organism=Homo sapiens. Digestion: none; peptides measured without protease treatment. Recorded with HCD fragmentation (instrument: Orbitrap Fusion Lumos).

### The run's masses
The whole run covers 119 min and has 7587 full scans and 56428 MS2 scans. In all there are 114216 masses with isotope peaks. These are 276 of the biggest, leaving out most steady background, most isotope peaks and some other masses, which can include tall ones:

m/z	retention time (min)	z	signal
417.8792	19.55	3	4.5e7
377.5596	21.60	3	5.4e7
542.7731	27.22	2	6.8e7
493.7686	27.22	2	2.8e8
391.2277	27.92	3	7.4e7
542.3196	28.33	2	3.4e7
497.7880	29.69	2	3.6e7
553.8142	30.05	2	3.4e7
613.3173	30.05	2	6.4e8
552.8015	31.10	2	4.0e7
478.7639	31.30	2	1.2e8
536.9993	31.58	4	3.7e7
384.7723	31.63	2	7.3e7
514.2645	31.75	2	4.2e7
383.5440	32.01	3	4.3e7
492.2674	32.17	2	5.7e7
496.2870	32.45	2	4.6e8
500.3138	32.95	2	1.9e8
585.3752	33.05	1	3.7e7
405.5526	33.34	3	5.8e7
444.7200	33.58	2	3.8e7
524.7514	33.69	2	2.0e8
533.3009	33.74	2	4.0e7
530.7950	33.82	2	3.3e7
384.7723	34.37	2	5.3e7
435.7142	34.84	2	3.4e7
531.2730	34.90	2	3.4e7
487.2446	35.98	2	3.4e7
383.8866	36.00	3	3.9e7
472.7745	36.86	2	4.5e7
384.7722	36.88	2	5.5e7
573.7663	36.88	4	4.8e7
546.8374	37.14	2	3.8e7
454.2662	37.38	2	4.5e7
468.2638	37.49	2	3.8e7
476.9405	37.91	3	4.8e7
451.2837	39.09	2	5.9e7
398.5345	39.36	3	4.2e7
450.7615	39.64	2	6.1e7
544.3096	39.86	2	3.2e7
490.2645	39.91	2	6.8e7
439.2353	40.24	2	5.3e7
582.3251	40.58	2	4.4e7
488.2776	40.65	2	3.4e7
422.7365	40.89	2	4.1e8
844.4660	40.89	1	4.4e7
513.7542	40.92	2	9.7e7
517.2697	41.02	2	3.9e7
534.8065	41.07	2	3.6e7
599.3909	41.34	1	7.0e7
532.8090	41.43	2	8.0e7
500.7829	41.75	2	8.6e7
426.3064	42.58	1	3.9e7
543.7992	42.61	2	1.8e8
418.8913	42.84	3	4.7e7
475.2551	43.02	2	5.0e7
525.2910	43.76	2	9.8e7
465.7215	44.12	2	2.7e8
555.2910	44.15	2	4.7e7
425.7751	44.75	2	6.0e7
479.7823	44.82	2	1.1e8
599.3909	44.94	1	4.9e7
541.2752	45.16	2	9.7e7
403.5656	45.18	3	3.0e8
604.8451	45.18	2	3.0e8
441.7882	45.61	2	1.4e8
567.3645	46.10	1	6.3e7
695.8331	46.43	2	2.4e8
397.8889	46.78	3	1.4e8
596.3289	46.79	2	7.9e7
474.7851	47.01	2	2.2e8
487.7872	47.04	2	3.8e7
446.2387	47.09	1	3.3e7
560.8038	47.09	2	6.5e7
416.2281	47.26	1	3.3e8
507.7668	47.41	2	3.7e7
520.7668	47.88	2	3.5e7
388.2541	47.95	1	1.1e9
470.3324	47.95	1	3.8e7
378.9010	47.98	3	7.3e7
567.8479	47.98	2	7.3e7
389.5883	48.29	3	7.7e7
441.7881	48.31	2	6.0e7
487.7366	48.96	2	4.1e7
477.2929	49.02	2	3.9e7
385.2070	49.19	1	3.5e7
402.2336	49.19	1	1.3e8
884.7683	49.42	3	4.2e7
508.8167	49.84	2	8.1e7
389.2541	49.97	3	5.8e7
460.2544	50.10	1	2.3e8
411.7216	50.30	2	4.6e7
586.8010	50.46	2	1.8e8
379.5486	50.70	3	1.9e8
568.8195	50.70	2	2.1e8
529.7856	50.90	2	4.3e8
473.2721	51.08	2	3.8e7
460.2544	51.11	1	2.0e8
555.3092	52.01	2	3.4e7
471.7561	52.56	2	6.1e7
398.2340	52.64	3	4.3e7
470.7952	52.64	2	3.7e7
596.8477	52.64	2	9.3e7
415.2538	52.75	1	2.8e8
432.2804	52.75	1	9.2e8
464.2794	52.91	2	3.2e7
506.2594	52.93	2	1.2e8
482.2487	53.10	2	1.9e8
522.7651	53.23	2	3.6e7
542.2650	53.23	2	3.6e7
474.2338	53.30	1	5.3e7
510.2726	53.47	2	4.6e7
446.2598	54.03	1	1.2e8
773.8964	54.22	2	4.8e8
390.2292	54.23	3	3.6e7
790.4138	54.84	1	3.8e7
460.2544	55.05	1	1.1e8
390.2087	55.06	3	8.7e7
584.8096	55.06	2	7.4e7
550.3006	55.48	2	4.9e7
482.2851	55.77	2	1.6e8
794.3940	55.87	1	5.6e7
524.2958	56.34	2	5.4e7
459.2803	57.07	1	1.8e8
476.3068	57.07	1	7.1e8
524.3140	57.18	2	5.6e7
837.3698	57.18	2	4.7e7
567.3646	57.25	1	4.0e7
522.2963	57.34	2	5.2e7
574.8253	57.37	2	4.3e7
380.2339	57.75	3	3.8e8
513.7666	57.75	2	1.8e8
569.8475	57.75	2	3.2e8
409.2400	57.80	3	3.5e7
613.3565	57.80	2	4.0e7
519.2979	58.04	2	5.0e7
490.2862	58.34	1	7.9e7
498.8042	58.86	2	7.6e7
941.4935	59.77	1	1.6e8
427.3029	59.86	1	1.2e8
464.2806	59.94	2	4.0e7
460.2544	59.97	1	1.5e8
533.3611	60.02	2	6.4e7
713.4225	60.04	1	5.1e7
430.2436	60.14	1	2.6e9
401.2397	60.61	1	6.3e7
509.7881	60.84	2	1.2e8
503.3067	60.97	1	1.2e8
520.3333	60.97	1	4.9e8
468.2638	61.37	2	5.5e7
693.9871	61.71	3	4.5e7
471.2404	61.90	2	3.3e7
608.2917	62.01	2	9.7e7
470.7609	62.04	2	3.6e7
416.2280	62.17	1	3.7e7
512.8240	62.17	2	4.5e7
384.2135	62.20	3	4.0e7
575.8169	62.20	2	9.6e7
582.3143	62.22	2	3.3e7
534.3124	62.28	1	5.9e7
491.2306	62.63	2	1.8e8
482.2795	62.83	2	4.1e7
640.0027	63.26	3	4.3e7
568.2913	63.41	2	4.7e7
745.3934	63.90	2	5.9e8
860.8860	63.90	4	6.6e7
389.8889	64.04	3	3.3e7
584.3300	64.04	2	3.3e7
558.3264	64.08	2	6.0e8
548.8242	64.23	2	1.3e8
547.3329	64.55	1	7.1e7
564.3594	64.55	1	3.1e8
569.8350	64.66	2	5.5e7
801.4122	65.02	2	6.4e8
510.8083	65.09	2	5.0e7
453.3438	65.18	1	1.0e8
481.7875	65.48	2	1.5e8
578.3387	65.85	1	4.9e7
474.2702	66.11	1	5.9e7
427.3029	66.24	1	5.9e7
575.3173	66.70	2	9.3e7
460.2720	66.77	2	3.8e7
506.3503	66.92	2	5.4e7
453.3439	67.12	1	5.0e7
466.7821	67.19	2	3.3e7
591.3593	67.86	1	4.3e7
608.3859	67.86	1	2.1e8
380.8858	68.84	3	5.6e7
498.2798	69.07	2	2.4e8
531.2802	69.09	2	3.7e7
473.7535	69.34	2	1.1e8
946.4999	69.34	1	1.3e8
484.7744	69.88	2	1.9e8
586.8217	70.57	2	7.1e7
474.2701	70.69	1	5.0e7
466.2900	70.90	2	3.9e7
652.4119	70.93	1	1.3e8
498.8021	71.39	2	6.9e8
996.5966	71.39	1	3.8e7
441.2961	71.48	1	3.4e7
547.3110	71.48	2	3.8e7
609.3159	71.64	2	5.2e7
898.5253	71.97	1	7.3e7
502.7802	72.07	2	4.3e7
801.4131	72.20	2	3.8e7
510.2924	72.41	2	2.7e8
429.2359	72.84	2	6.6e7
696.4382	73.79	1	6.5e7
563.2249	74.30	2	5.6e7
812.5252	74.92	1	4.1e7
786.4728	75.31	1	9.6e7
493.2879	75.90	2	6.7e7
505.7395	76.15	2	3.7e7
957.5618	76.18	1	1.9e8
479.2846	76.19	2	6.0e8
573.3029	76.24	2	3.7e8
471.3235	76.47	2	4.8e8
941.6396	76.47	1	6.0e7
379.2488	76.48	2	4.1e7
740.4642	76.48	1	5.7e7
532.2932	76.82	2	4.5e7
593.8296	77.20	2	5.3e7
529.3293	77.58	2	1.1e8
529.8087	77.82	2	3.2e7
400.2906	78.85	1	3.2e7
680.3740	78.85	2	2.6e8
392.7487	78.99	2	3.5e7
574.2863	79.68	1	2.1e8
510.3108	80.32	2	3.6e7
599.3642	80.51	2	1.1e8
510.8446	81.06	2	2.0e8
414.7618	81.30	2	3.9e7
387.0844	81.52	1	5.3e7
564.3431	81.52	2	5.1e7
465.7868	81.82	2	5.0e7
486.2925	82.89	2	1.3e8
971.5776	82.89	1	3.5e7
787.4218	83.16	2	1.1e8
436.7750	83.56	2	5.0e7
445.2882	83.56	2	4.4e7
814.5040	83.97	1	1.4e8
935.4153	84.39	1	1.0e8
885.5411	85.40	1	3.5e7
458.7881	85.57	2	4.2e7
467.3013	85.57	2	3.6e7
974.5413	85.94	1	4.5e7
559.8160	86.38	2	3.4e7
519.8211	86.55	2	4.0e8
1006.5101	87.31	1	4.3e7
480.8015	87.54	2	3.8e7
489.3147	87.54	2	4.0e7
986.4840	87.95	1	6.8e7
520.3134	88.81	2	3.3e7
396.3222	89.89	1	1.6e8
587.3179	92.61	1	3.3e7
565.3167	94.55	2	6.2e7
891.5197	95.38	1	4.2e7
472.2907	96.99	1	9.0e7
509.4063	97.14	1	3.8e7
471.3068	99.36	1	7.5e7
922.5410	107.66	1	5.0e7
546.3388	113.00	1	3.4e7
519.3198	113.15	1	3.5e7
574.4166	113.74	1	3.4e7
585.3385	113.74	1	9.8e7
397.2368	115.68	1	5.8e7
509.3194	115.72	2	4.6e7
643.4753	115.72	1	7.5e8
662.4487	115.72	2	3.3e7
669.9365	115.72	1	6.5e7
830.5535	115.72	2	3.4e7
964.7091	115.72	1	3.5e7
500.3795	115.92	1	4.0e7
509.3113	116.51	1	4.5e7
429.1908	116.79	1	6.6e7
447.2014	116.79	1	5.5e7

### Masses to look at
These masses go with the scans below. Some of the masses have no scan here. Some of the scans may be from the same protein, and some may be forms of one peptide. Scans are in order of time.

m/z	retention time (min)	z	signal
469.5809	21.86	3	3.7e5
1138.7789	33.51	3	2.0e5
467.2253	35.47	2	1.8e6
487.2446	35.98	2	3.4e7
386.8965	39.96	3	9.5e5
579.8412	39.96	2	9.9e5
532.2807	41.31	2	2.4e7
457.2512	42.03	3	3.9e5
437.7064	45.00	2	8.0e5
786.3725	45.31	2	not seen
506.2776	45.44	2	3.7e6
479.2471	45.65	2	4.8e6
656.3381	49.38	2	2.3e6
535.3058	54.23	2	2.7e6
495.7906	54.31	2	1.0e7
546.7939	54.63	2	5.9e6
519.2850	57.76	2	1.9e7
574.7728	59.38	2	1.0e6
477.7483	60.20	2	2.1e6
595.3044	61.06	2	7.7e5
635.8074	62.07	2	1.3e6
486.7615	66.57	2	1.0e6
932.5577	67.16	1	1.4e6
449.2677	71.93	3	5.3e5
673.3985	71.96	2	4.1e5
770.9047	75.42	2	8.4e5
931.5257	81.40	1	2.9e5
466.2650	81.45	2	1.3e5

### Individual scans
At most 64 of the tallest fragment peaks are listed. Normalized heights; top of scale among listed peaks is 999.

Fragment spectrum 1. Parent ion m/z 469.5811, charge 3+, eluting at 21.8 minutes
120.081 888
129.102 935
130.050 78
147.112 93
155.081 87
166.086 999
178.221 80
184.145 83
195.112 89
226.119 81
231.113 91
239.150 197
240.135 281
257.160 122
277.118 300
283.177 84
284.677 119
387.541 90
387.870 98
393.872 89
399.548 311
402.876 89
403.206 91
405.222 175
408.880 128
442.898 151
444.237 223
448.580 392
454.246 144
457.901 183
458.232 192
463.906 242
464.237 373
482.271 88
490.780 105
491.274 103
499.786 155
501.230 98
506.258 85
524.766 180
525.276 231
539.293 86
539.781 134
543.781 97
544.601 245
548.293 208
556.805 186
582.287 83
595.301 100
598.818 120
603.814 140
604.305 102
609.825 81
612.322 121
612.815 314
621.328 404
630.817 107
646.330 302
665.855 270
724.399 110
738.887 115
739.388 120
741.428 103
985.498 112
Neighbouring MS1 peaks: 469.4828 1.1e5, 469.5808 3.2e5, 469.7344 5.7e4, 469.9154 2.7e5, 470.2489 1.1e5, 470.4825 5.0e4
Best candidate: KQKEVQKENEF
Match confidence: 99%
From: Macoilin (MACO1, Q8N5G2)
Annotated peaks: 166.086 [y1], 120.081 [b2-H2O++], 621.328 [b10++], 464.237 [parent-NH3+++ isotope], 612.815 [b10-NH3++], 277.118 [y2-H2O], 240.135 [b2-NH3], 463.906 [parent-NH3+++], 548.293 [b9-NH3++], 239.150 [b2-H2O], 556.805 [b9++], 499.786 [b8++], 257.160 [b2], 612.322 [b10-H2O++], 724.399 [b6-NH3], 630.817 [y10-H2O++], 490.780 [b8-H2O++], 491.274 [b8-NH3++], 741.428 [b6], 501.230 [internal KENE]

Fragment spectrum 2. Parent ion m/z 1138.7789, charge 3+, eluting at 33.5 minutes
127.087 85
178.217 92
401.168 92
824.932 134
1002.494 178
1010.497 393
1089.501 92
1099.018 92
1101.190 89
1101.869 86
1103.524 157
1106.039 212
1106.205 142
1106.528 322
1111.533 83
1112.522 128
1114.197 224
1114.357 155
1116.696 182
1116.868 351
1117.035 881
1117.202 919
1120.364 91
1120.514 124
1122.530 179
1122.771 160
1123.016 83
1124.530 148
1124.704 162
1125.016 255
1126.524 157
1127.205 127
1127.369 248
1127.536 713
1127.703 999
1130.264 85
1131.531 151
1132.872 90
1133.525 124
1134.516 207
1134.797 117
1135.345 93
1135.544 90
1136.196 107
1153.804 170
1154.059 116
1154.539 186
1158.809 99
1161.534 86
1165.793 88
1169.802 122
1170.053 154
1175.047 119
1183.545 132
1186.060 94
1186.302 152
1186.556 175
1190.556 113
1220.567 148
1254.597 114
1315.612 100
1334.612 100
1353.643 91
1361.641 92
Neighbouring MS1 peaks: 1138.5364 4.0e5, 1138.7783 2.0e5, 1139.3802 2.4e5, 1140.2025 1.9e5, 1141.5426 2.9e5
Best candidate: unassigned

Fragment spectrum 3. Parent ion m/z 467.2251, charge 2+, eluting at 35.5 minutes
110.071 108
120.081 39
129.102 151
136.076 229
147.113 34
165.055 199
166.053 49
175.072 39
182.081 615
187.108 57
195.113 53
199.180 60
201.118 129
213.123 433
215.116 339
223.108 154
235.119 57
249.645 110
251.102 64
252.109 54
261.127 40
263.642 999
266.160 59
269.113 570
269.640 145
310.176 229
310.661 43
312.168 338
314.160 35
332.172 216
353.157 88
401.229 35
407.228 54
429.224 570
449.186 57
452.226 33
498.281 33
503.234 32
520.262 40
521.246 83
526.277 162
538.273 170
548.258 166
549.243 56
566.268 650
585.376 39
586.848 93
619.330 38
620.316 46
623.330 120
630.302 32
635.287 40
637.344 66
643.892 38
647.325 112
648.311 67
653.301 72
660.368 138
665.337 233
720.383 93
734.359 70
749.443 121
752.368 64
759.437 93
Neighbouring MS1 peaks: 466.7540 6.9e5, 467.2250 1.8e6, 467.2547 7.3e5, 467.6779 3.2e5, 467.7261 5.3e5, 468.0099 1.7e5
Best candidate: GGHTNVVSY
Match confidence: 99%
From: Ankyrin repeat and KH domain-containing protein 1 (ANKHD1, Q8IWZ3)
Annotated peaks: 566.268 [b6], 182.081 [y1], 269.113 [y2], 665.337 [b7], 136.076 [imm(Y)], 538.273 [a6], 548.258 [b6-H2O], 647.325 [b7-H2O], 110.071 [imm(H)], 353.157 [b4], 734.359 [b8-H2O], 648.311 [b7-NH3], 637.344 [a7], 251.102 [y2-H2O], 752.368 [b8], 449.186 [b5-H2O], 549.243 [b6-NH3], 252.109 [b3], 452.226 [internal HTNV]

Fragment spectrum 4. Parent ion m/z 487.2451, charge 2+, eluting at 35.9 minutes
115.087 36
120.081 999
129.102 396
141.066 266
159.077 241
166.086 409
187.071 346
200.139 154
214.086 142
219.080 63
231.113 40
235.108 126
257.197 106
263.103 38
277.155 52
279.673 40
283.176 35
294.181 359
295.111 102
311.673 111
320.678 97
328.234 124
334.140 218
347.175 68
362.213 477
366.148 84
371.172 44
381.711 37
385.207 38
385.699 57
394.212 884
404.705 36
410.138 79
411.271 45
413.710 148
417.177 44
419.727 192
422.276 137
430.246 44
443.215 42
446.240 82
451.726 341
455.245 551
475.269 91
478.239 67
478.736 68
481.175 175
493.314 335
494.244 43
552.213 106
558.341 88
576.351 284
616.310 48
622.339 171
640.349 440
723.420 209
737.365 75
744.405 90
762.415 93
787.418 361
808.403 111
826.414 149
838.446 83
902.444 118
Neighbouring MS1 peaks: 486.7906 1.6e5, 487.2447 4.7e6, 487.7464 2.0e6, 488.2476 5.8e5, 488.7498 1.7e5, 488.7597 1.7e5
Best candidate: ADFM[Oxidation]AKKF
Match confidence: 99%
From: All-trans-retinol dehydrogenase [NAD(+)] ADH1B (ADH1B, P00325) (or a close relative)
Annotated peaks: 120.081 [imm(F)], 394.212 [y6++], 455.245 [parent-CH4SO++], 362.213 [y6-CH4SO++], 640.349 [y5], 166.086 [y1], 787.418 [y6], 294.181 [y2], 187.071 [b2], 451.726 [y7++], 493.314 [y4], 576.351 [y5-CH4SO], 159.077 [a2], 334.140 [b3], 723.420 [y6-CH4SO], 419.727 [y7-CH4SO++], 481.175 [b4], 200.139 [internal AK], 422.276 [y3], 235.108 [internal DF-CO], 328.234 [internal AKK], 902.444 [y7], 808.403 [b7], 552.213 [b5], 257.197 [internal KK], 295.111 [internal FM[Oxidation]], 320.678 [y5++], 475.269 [internal M[Oxidation]AKK], 744.405 [b7-CH4SO], 366.148 [internal FM[Oxidation]A], 838.446 [y7-CH4SO], 410.138 [internal DFM[Oxidation]], 478.736 [parent-NH3++], 347.175 [internal M[Oxidation]AK], 478.239 [parent-H2O++], 219.080 [internal M[Oxidation]A], 385.699 [y6-NH3++], 277.155 [y2-NH3], 616.310 [b6-CH4SO], 417.177 [b4-CH4SO], 494.244 [internal FM[Oxidation]AK], 443.215 [y7-NH3++], 263.103 [internal DF], 404.705 [b7++]

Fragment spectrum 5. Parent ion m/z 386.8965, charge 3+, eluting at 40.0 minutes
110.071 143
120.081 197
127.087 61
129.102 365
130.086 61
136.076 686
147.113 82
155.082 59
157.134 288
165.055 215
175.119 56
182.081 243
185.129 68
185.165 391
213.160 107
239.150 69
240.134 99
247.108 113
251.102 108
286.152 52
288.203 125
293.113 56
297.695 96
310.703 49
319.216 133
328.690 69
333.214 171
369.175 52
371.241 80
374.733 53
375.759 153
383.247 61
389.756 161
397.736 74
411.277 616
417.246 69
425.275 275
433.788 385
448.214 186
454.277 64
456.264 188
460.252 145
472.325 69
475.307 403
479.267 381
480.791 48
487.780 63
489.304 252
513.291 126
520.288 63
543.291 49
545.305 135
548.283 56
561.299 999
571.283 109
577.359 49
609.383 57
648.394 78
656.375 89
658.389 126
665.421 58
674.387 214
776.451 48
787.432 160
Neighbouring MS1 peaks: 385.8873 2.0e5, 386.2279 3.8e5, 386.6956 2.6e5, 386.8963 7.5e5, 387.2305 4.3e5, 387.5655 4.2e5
Best candidate: ALPRRALAQY
Match confidence: 99%
From: Peroxisomal membrane protein 2 (PXMP2, Q9NR77)
Annotated peaks: 136.076 [imm(Y)], 479.267 [y8-NH3++], 157.134 [a2], 425.275 [b8++], 489.304 [b9++], 182.081 [y1], 333.214 [b6++], 389.756 [b7++], 297.695 [b5++], 648.394 [b6-NH3], 185.129 [b2], 487.780 [y8++], 665.421 [b6], 293.113 [y2-NH3], 577.359 [b5-NH3], 480.791 [b9-NH3++]

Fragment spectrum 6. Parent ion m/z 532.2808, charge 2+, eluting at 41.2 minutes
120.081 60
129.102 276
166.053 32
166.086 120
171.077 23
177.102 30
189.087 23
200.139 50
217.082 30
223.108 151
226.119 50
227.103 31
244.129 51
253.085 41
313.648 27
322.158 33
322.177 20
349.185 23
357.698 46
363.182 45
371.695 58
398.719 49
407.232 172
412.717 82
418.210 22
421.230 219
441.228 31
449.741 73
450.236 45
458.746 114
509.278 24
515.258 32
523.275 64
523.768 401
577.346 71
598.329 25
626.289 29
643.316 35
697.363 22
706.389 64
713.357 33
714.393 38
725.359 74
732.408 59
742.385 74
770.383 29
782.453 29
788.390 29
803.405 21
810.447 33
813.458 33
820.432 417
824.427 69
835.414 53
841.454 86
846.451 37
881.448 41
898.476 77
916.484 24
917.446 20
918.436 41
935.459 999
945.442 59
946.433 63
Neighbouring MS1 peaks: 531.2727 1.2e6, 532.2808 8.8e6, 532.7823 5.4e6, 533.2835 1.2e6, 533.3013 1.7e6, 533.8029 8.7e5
Best candidate: KDNERVVGF
Match confidence: 99%
From: Thioredoxin reductase 1, cytoplasmic (TXNRD1, Q16881)
Annotated peaks: 935.459 [y8], 820.432 [y7], 523.768 [parent-NH3++], 421.230 [b7++], 223.108 [y2], 166.086 [y1], 841.454 [b7], 412.717 [b7-NH3++], 898.476 [b8], 725.359 [b6-NH3], 742.385 [b6], 449.741 [b8++], 577.346 [y5], 824.427 [b7-NH3], 523.275 [parent-H2O++], 706.389 [y6], 120.081 [imm(F)], 371.695 [b6++], 244.129 [b2], 226.119 [b2-H2O], 363.182 [b6-NH3++], 918.436 [y8-NH3], 881.448 [b8-NH3], 714.393 [a6], 643.316 [b5], 322.158 [b5++], 813.458 [a7], 227.103 [b2-NH3], 441.228 [b8-NH3++], 626.289 [b5-NH3], 313.648 [b5-NH3++], 803.405 [y7-NH3], 917.446 [y8-H2O], 322.177 [y3]
Probable second peptide in the scan: TDNPRLLSM[Oxidation], charge 2, m/z 531.77; its peaks: 166.053 [y1], 217.082 [b2], 253.085 [y2], 697.363 [b6], 732.408 [y6], 810.447 [b7], 846.451 [y7]

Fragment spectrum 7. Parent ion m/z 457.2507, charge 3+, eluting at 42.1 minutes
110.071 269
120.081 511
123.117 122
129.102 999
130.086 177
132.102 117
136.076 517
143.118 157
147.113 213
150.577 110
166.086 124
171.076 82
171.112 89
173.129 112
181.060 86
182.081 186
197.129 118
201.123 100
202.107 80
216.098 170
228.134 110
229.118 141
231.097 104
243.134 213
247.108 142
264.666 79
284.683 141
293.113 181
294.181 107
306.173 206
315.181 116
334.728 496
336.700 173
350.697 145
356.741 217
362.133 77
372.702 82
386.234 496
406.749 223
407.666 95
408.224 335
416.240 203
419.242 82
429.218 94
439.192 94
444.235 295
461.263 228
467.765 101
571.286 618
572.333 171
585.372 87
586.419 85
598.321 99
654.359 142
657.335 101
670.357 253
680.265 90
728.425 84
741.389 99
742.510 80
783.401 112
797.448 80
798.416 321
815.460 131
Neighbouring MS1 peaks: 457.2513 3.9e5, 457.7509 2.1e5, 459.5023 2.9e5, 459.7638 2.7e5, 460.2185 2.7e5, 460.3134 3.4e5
Best candidate: RTWKGAVYGGFK
Match confidence: 99%
From: All-trans-retinol dehydrogenase [NAD(+)] ADH1B (ADH1B, P00325)
Annotated peaks: 129.102 [y1-H2O], 571.286 [y5], 136.076 [imm(Y)], 120.081 [imm(F)], 408.224 [y4], 798.416 [y8], 444.235 [b3], 670.357 [y6], 147.113 [y1], 306.173 [b5-H2O++], 416.240 [a3], 130.086 [y1-NH3], 572.333 [b4], 350.697 [b6++], 315.181 [b5++], 228.134 [internal GAV], 294.181 [y2], 598.321 [y11-H2O++], 741.389 [y7]

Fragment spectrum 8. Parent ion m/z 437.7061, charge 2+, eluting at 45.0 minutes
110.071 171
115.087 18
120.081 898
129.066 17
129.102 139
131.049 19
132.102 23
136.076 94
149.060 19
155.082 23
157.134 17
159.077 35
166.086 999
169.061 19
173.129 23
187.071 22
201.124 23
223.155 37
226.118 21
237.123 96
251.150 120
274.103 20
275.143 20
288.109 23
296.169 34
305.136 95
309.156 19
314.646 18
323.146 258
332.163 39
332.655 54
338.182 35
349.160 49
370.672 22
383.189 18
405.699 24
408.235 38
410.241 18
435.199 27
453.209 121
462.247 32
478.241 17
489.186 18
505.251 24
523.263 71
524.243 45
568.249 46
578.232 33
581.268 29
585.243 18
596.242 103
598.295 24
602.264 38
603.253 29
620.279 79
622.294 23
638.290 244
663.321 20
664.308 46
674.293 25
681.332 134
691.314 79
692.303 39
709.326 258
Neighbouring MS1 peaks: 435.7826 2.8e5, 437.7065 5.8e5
Best candidate: unknown

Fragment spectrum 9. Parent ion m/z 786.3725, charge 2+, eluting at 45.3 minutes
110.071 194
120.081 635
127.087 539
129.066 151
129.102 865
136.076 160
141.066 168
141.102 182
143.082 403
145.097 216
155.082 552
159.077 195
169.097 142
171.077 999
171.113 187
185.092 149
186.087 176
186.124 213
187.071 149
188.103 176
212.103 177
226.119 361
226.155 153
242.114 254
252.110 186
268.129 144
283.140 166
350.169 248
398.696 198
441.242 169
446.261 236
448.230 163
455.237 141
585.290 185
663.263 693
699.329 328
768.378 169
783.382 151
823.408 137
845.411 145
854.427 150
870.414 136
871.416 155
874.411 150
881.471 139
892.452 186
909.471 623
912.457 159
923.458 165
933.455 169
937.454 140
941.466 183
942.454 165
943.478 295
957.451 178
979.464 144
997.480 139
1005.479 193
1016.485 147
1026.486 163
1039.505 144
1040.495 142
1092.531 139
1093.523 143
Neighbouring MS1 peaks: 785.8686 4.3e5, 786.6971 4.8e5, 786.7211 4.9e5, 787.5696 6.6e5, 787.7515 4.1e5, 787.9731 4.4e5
Best candidate: no peptide assigned

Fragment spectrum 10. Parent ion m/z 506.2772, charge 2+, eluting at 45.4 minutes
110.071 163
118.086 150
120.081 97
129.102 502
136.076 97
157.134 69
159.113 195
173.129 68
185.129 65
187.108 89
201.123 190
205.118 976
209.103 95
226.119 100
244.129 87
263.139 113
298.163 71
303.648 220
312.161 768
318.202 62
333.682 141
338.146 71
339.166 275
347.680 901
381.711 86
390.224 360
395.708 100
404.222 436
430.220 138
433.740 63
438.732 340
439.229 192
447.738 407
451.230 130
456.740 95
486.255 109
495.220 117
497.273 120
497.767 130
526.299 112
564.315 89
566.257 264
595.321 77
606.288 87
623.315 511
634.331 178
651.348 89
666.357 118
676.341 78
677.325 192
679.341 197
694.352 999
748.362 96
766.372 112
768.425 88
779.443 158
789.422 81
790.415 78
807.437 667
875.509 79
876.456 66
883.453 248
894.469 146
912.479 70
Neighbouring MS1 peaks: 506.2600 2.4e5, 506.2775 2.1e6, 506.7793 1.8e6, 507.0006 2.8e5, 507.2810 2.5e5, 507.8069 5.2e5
Best candidate: KDIEHALSV
Match confidence: 99%
From: Torsin-1A (TOR1A, O14656)
Annotated peaks: 694.352 [b6], 205.118 [y2], 347.680 [b6++], 312.161 [b5++], 807.437 [b7], 623.315 [b5], 404.222 [b7++], 447.738 [b8++], 438.732 [b8-H2O++], 339.166 [b6-NH3++], 883.453 [y8], 303.648 [b5-NH3++], 439.229 [b8-NH3++], 677.325 [b6-NH3], 201.123 [internal LS], 110.071 [imm(H)], 779.443 [a7], 118.086 [y1], 894.469 [b8], 451.230 [internal IEHA], 497.767 [parent-NH3++], 497.273 [parent-H2O++], 666.357 [a6], 495.220 [internal DIEH], 526.299 [y5], 486.255 [b4], 395.708 [b7-NH3++], 226.119 [b2-H2O], 209.103 [internal HA], 187.108 [y2-H2O], 768.425 [y7], 606.288 [b5-NH3], 244.129 [b2], 789.422 [b7-H2O], 790.415 [b7-NH3], 676.341 [b6-H2O], 595.321 [a5], 338.146 [internal EHA], 157.134 [internal AL-CO], 173.129 [internal LS-CO], 876.456 [b8-H2O], 185.129 [internal AL], 318.202 [y3]

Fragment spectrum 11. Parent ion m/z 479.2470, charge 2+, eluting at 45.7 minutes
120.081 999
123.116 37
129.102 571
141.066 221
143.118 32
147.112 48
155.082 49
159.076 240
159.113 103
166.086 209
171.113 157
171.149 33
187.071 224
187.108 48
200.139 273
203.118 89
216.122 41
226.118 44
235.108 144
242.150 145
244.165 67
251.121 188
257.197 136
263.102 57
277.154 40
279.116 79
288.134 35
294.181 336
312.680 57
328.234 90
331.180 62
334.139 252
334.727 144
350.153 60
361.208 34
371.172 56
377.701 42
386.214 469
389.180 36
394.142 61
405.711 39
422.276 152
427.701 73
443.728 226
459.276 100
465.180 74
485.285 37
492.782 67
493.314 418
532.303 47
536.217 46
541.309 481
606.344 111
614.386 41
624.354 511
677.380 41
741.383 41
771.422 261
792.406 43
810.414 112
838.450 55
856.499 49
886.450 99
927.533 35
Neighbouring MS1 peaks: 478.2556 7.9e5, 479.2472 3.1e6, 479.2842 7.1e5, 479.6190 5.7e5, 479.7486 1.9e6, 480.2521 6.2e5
Relative to scan 4, this peptide measures about 16.00 Da lighter. Recurring here: scan 4's b2, b3, y1, y2, y3 and y4. Moved by the same mass, divided by the ion's charge: scan 4's b4 to 465.180, b5 to 536.217, b7 to 792.406, y5 to 624.354, y5++ to 312.680.
Best candidate: ADFMAKKF
Match confidence: 99%
From: All-trans-retinol dehydrogenase [NAD(+)] ADH1B (ADH1B, P00325) (or a close relative)
Annotated peaks: 120.081 [imm(F)], 624.354 [y5], 386.214 [y6++], 493.314 [y4], 294.181 [y2], 200.139 [internal AK], 771.422 [y6], 334.139 [b3], 159.076 [a2], 443.728 [y7++], 187.071 [b2], 166.086 [y1], 251.121 [internal FM-CO], 422.276 [y3], 235.108 [internal DF-CO], 257.197 [internal KK], 459.276 [internal MAKK], 886.450 [y7], 328.234 [internal AKK], 279.116 [internal FM], 465.180 [b4], 331.180 [internal MAK], 394.142 [internal DFM], 350.153 [internal FMA], 263.102 [internal DF], 312.680 [y5++], 536.217 [b5], 792.406 [b7], 377.701 [y6-NH3++], 277.154 [y2-NH3]

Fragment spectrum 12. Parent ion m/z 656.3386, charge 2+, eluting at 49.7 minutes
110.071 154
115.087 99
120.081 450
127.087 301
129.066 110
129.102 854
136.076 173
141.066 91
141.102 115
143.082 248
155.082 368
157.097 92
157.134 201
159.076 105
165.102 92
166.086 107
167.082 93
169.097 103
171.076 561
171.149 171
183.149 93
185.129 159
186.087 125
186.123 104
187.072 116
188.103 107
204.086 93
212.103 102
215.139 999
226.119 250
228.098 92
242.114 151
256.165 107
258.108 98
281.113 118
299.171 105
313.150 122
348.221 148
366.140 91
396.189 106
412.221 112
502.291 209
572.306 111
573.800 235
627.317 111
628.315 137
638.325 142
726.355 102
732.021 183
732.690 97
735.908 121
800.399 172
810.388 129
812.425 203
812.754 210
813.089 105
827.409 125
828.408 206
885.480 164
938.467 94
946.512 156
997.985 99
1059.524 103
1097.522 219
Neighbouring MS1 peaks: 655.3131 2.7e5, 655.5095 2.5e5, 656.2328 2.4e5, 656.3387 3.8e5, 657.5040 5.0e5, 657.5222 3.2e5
Best candidate: not identified

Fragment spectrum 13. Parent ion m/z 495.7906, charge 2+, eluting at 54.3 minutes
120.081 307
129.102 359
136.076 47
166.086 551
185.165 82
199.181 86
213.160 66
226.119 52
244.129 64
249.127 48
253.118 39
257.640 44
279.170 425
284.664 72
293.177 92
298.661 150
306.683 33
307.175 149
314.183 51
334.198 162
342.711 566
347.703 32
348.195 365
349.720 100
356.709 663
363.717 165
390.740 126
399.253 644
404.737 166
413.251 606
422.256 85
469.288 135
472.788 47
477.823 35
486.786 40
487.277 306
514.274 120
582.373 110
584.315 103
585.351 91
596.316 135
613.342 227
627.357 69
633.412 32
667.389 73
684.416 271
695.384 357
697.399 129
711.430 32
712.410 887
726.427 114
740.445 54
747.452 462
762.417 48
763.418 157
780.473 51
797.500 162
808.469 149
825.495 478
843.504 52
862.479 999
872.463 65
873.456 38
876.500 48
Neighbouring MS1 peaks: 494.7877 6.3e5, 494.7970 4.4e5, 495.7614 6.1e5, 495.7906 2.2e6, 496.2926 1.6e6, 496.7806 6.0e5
Best candidate: KDNRVVLF
Match confidence: 99%
From: Copine-3 (CPNE3, O75131)
Annotated peaks: 862.479 [y7], 712.410 [b6], 356.709 [b6++], 413.251 [b7++], 166.086 [y1], 825.495 [b7], 747.452 [y6], 279.170 [y2], 348.195 [b6-NH3++], 695.384 [b6-NH3], 120.081 [imm(F)], 487.277 [parent-NH3++], 684.416 [a6], 613.342 [b5], 404.737 [b7-NH3++], 797.500 [a7], 298.661 [b5-NH3++], 307.175 [b5++], 808.469 [b7-NH3], 469.288 [internal NRVV], 596.316 [b5-NH3], 514.274 [b4], 585.351 [a5], 185.165 [internal VL-CO], 213.160 [internal VL], 244.129 [b2], 226.119 [b2-H2O], 249.127 [b4-NH3++], 257.640 [b4++], 486.786 [parent-H2O++], 347.703 [b6-H2O++], 633.412 [y5]

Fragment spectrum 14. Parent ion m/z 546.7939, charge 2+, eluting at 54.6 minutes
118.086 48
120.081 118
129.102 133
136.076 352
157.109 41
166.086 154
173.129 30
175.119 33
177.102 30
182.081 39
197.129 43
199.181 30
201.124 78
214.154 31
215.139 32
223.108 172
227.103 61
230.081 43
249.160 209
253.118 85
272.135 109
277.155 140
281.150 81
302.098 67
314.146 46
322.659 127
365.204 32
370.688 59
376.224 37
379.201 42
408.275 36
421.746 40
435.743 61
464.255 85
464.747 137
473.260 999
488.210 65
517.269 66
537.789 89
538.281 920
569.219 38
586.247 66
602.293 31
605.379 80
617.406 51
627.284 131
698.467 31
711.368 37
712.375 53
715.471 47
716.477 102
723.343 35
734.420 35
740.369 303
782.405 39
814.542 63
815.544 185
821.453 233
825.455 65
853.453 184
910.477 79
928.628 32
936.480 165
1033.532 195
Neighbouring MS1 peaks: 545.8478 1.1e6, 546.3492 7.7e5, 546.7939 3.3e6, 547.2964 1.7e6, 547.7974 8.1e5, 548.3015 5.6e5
Best candidate: RDSERLIGF
Match confidence: 99%
From: H(+)/Cl(-) exchange transporter 4 (CLCN4, P51793)
Annotated peaks: 538.281 [parent-NH3++], 740.369 [b6-NH3], 821.453 [y7], 853.453 [b7-NH3], 223.108 [y2], 936.480 [y8], 166.086 [y1], 627.284 [b5-NH3], 322.659 [b5++], 120.081 [imm(F)], 272.135 [b2], 537.789 [parent-H2O++], 464.255 [b8++], 605.379 [y5], 910.477 [b8-NH3], 488.210 [b4], 435.743 [b7++], 370.688 [b6-NH3++], 314.146 [b5-NH3++], 379.201 [b6++], 734.420 [y6]

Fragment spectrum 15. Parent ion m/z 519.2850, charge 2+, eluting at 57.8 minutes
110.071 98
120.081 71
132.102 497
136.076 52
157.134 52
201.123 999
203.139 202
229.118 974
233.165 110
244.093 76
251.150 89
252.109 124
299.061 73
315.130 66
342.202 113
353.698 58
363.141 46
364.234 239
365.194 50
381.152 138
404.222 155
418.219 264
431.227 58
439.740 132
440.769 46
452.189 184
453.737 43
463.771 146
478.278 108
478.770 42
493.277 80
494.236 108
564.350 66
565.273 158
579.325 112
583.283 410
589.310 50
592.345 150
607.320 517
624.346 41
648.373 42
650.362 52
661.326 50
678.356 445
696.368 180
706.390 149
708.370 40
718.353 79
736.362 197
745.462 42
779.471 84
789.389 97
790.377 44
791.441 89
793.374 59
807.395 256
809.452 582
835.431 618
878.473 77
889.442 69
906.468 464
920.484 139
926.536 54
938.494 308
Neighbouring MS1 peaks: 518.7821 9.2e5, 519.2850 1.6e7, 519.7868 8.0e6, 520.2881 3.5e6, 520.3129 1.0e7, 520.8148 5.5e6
Best candidate: VELLHNEAL
Match confidence: 99%
From: UDP-glucuronosyltransferase 1A4 (UGT1A4, P22310) (or a close relative)
Annotated peaks: 201.123 [a2], 229.118 [b2], 835.431 [b7], 809.452 [y7], 132.102 [y1], 906.468 [b8], 678.356 [y6-H2O], 583.283 [y5], 938.494 [y8], 418.219 [b7++], 364.234 [internal LLH], 203.139 [y2], 452.189 [internal HNEA], 696.368 [y6], 565.273 [y5-H2O], 592.345 [b5], 706.390 [b6], 920.484 [y8-H2O], 381.152 [internal HNE], 252.109 [internal HN], 342.202 [b3], 478.278 [internal LLHN], 494.236 [internal LHNE], 110.071 [imm(H)], 791.441 [y7-H2O], 251.150 [internal LH], 493.277 [internal ELLH], 878.473 [a8], 244.093 [internal NE], 889.442 [b8-NH3], 315.130 [internal NEA], 564.350 [a5], 353.698 [b6++], 365.194 [internal LHN], 363.141 [internal HNE-H2O], 453.737 [b8++]

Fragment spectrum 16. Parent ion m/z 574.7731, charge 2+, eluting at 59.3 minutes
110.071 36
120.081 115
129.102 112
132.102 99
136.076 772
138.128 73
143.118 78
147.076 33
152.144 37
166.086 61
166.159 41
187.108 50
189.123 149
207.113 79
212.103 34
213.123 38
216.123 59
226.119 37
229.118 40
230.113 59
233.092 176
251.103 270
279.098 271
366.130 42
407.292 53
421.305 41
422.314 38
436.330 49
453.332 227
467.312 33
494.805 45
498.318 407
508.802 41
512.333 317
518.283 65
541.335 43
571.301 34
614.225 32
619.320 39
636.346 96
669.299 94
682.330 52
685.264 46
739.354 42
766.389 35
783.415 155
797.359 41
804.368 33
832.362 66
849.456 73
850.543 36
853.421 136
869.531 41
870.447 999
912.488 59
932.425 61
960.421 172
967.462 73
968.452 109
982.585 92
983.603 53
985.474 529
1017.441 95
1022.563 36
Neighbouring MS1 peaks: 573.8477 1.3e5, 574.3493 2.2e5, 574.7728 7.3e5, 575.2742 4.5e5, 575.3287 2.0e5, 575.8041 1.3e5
Best candidate: YDSFRYQGL
Match confidence: 99%
From: Macoilin (MACO1, Q8N5G2)
Annotated peaks: 870.447 [y7], 136.076 [imm(Y)], 985.474 [y8], 279.098 [b2], 251.103 [a2], 960.421 [b7], 783.415 [y6], 189.123 [y2], 853.421 [y7-NH3], 120.081 [imm(F)], 968.452 [y8-NH3], 132.102 [y1], 636.346 [y5], 1017.441 [b8], 669.299 [b5], 967.462 [y8-H2O], 832.362 [b6], 932.425 [a7], 366.130 [b3], 619.320 [y5-NH3], 766.389 [y6-NH3], 804.368 [a6]

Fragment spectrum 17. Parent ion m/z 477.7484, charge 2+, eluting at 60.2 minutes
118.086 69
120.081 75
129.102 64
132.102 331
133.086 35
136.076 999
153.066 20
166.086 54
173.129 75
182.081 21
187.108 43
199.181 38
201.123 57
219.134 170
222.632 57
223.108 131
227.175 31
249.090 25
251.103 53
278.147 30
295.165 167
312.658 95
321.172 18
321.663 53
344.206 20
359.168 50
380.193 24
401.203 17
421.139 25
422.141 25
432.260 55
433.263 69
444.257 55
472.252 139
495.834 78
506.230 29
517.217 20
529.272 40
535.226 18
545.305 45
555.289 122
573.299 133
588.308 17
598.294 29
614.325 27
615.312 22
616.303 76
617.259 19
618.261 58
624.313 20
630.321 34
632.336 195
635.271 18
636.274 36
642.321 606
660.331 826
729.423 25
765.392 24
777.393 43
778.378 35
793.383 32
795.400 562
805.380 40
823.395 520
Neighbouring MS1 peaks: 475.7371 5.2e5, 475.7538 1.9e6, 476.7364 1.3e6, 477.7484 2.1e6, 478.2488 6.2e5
Best candidate: RDSITSYL
Match confidence: 99%
From: Ankyrin-3 (ANK3, Q12955)
Annotated peaks: 136.076 [imm(Y)], 660.331 [b6], 642.321 [b6-H2O], 795.400 [a7], 823.395 [b7], 132.102 [y1], 632.336 [a6], 295.165 [y2], 472.252 [b4], 573.299 [b5], 223.108 [internal SY-CO], 555.289 [b5-H2O], 173.129 [internal SI-CO], 201.123 [internal SI], 444.257 [a4], 251.103 [internal SY], 321.663 [b6-H2O++], 359.168 [b3], 545.305 [a5], 805.380 [b7-H2O], 278.147 [b5-H2O++]

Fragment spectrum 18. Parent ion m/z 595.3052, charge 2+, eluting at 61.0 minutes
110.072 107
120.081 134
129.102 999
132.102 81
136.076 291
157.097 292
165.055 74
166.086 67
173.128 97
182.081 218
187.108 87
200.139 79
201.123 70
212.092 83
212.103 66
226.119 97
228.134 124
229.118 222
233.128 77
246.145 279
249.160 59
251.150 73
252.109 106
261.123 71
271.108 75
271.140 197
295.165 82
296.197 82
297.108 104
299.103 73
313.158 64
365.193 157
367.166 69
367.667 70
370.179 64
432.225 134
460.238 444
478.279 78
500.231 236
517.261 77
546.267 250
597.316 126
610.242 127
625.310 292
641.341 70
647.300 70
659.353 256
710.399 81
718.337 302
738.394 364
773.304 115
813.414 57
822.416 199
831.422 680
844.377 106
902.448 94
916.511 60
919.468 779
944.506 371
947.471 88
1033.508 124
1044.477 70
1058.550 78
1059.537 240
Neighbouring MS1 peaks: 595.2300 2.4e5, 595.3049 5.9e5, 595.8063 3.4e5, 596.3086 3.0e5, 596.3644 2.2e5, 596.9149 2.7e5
Best candidate: GVNPYINHLY
Match confidence: 99%
From: Plastin-1 (PLS1, Q14651)
Annotated peaks: 129.102 [a2], 919.468 [y7], 460.238 [y7++], 738.394 [internal PYINHL], 625.310 [internal PYINH], 157.097 [b2], 136.076 [imm(Y)], 659.353 [y5], 546.267 [y4], 182.081 [y1], 822.416 [y6], 271.140 [b3], 365.193 [internal INH], 432.225 [y3], 1033.508 [y8], 228.134 [internal IN], 110.072 [imm(H)], 252.109 [internal NH], 902.448 [y7-NH3], 295.165 [y2], 200.139 [internal IN-CO], 478.279 [internal INHL], 233.128 [internal PY-CO], 517.261 [y8++], 251.150 [internal HL], 261.123 [internal PY], 212.103 [internal NP]

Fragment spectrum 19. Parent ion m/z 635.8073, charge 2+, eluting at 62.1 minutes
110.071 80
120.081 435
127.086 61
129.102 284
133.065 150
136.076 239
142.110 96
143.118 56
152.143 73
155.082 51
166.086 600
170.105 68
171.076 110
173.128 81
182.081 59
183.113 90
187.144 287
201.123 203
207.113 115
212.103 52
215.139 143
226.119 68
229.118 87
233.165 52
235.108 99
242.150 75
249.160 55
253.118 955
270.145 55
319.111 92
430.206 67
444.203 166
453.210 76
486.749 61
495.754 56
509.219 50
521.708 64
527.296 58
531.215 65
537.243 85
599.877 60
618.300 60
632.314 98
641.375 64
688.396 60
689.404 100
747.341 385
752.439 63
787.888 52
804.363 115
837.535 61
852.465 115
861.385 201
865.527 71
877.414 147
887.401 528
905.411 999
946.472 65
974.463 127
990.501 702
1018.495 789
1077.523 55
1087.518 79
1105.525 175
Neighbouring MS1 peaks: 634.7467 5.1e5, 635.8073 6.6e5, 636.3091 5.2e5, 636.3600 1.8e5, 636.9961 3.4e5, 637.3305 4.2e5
Best candidate: AQRFEDGTISF
Match confidence: 99%
From: Molybdenum cofactor sulfurase (MOCOS, Q96EN8)
Annotated peaks: 905.411 [b8], 253.118 [y2], 1018.495 [b9], 990.501 [a9], 166.086 [y1], 887.401 [b8-H2O], 120.081 [imm(F)], 747.341 [b6], 187.144 [internal TI-CO], 201.123 [internal IS], 1105.525 [b10], 444.203 [b8-H2O++], 877.414 [a8], 215.139 [internal TI], 804.363 [b7], 235.108 [y2-H2O], 632.314 [b5], 183.113 [internal IS-H2O], 173.128 [internal IS-CO], 1087.518 [b10-H2O], 453.210 [b8++]

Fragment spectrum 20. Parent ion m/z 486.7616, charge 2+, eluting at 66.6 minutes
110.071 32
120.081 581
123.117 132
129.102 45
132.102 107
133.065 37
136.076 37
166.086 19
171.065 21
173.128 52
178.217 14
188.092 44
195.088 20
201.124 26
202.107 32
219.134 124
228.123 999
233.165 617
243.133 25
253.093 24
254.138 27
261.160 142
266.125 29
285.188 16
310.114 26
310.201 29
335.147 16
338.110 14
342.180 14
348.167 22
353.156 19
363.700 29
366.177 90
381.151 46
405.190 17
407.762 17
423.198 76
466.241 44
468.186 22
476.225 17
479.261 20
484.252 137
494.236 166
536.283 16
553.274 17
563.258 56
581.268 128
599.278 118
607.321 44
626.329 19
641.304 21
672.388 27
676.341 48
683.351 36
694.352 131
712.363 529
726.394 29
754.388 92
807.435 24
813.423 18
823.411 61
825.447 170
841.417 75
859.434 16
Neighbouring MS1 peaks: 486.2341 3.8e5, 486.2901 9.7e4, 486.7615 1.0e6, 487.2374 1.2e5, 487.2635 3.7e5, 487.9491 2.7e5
Best candidate: FLLDHGASL
Match confidence: 99%
From: Ankyrin-3 (ANK3, Q12955)
Annotated peaks: 233.165 [a2], 120.081 [imm(F)], 712.363 [y7], 825.447 [y8], 261.160 [b2], 484.252 [y5], 694.352 [y7-H2O], 581.268 [y6-H2O], 219.134 [y2], 599.278 [y6], 132.102 [y1], 754.388 [b7], 366.177 [internal LDH], 423.198 [internal LDHG], 841.417 [b8], 823.411 [b8-H2O], 381.151 [internal DHGA], 466.241 [y5-H2O], 683.351 [b6], 110.071 [imm(H)], 266.125 [internal HGA], 726.394 [a7], 310.114 [internal DHG], 201.124 [y2-H2O], 807.435 [y8-H2O], 253.093 [internal DH], 479.261 [internal LLDH], 195.088 [internal HG], 353.156 [internal HGAS], 626.329 [b5], 813.423 [a8], 342.180 [b6++]

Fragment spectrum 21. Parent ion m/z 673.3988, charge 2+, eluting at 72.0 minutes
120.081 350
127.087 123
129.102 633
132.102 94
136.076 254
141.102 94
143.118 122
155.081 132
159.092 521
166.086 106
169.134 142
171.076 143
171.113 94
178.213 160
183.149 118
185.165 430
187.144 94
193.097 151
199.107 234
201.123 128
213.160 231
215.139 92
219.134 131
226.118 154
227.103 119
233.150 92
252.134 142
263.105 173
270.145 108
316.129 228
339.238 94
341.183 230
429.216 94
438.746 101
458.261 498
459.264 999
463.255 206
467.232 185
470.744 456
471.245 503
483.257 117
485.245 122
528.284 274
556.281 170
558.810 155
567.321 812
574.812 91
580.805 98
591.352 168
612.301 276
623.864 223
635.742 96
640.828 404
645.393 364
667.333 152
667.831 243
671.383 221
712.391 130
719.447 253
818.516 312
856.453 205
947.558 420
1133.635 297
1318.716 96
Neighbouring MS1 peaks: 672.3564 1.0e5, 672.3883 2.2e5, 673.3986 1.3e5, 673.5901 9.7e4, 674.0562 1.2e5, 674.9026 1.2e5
Best candidate: VLWEVKKPFSI
Match confidence: 99%
From: All-trans-retinol dehydrogenase [NAD(+)] ADH1B (ADH1B, P00325)
Annotated peaks: 567.321 [y9++], 159.092 [imm(W)], 185.165 [a2], 947.558 [y8], 120.081 [imm(F)], 818.516 [y7], 1133.635 [y9], 528.284 [b4], 719.447 [y6], 213.160 [b2], 623.864 [y10++], 463.255 [y4], 591.352 [y5], 558.810 [y9-NH3++], 219.134 [y2], 201.123 [y2-H2O], 132.102 [y1], 429.216 [internal LWE]

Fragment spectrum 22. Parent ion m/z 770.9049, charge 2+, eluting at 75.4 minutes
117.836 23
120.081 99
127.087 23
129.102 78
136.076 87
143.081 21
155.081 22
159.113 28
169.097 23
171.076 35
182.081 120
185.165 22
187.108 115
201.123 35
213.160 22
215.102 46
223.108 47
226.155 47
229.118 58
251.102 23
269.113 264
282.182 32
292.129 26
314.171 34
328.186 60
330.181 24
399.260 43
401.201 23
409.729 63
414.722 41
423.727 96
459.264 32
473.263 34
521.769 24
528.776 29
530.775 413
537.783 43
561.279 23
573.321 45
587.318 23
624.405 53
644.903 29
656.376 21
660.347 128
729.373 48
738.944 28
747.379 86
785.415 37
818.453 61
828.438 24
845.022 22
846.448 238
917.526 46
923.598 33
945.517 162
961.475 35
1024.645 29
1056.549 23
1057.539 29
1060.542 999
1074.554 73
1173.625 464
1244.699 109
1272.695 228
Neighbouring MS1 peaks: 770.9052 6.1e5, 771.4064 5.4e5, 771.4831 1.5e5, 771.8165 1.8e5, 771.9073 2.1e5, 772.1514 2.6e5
Best candidate: FQREVSVVDLVSY
Match confidence: 99%
From: UDP-glucuronosyltransferase 1A4 (UGT1A4, P22310)
Annotated peaks: 1060.542 [b9], 1173.625 [b10], 530.775 [b9++], 269.113 [y2], 846.448 [b7], 1272.695 [b11], 945.517 [b8], 660.347 [b5], 182.081 [y1], 187.108 [internal VS], 1244.699 [a11], 120.081 [imm(F)], 423.727 [b7++], 136.076 [imm(Y)], 747.379 [b6], 818.453 [a7], 328.186 [internal VDL], 229.118 [internal EV], 729.373 [b6-H2O], 215.102 [internal VD], 917.526 [a8], 414.722 [b7-H2O++], 201.123 [internal EV-CO], 314.171 [internal VVD], 473.263 [b8++], 159.113 [internal VS-CO], 828.438 [b7-H2O], 521.769 [b9-H2O++], 169.097 [internal VS-H2O], 251.102 [y2-H2O], 561.279 [b4], 587.318 [b10++], 401.201 [internal SVVD], 185.165 [internal LV-CO], 213.160 [internal LV]

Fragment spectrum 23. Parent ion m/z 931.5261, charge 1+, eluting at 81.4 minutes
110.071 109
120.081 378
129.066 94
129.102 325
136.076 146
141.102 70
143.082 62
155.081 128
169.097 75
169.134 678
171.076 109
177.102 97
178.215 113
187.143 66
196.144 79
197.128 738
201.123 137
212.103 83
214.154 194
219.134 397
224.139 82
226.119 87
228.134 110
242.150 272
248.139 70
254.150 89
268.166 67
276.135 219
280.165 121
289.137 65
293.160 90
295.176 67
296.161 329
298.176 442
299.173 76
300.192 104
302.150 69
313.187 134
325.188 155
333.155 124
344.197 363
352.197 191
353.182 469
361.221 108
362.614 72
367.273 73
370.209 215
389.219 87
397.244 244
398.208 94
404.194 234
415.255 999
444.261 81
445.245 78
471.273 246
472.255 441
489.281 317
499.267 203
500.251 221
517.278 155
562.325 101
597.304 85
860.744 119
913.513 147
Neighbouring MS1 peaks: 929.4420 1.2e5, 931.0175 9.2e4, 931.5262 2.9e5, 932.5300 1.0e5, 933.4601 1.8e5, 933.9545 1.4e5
Best candidate: QLAGFPVTV
Match confidence: 99%
From: Signal transducing adapter molecule 2 (STAM2, O75886)
Annotated peaks: 415.255 [y4], 353.182 [b4-NH3], 298.176 [internal PVT], 219.134 [y2], 120.081 [imm(F)], 344.197 [internal FPV], 489.281 [a5], 242.150 [b2], 397.244 [y4-H2O], 500.251 [b5-NH3], 276.135 [internal AGF], 370.209 [b4], 499.267 [b5-H2O], 214.154 [a2], 352.197 [b4-H2O], 517.278 [b5], 913.513 [parent-H2O], 201.123 [y2-H2O], 313.187 [b3], 280.165 [internal PVT-H2O], 300.192 [y3-H2O], 562.325 [y5], 389.219 [internal LAGF], 597.304 [b6-NH3], 445.245 [internal FPVT], 302.150 [internal GFP]

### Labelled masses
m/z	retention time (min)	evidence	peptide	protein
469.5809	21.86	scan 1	KQKEVQKENEF	MACO1
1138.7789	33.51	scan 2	no label	-
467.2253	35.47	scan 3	GGHTNVVSY	ANKHD1
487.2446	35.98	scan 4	ADFM[Oxidation]AKKF	ADH1B (or a close relative)
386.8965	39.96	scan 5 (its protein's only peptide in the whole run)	ALPRRALAQY	PXMP2 (rests on one peptide)
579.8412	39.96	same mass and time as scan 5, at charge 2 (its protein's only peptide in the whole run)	ALPRRALAQY	PXMP2 (rests on one peptide)
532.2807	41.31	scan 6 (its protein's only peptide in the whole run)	KDNERVVGF	TXNRD1 (rests on one peptide)
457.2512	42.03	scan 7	RTWKGAVYGGFK	ADH1B
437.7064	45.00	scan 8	no label	-
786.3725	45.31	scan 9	no label	-
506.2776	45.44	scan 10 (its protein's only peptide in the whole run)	KDIEHALSV	TOR1A (rests on one peptide)
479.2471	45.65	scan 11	ADFMAKKF	ADH1B (or a close relative)
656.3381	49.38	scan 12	no label	-
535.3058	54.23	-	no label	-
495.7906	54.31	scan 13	KDNRVVLF	CPNE3
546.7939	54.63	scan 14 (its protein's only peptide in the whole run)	RDSERLIGF	CLCN4 (rests on one peptide)
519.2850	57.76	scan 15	VELLHNEAL	UGT1A4 (or a close relative)
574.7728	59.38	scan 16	YDSFRYQGL	MACO1
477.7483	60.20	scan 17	RDSITSYL	ANK3
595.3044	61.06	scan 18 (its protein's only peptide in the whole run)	GVNPYINHLY	PLS1 (rests on one peptide)
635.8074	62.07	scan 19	AQRFEDGTISF	MOCOS
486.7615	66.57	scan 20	FLLDHGASL	ANK3
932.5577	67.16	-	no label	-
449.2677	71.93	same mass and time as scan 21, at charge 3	VLWEVKKPFSI	ADH1B
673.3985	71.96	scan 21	VLWEVKKPFSI	ADH1B
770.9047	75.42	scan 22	FQREVSVVDLVSY	UGT1A4
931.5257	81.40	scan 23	QLAGFPVTV	STAM2
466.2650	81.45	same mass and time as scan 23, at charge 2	QLAGFPVTV	STAM2

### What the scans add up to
- Scans 1 and 16: 2 peptides of Macoilin (MACO1, Q8N5G2). These scans cover residues 66-74 and 182-192 of its 664 residues.
- Scans 4, 7, 11 and 21: 3 peptides of All-trans-retinol dehydrogenase [NAD(+)] ADH1B (ADH1B, P00325). These scans cover residues 14-24, 313-324 and 334-341 of its 375 residues. 1 of the peptides could also come from a close relative.
- Scans 15 and 22: 2 peptides of UDP-glucuronosyltransferase 1A4 (UGT1A4, P22310). These scans cover residues 129-137 and 239-251 of its 534 residues. 1 of the peptides could also come from a close relative.
- Scans 17 and 20: 2 peptides of Ankyrin-3 (ANK3, Q12955). These scans cover residues 550-558 and 4234-4241 of its 4377 residues.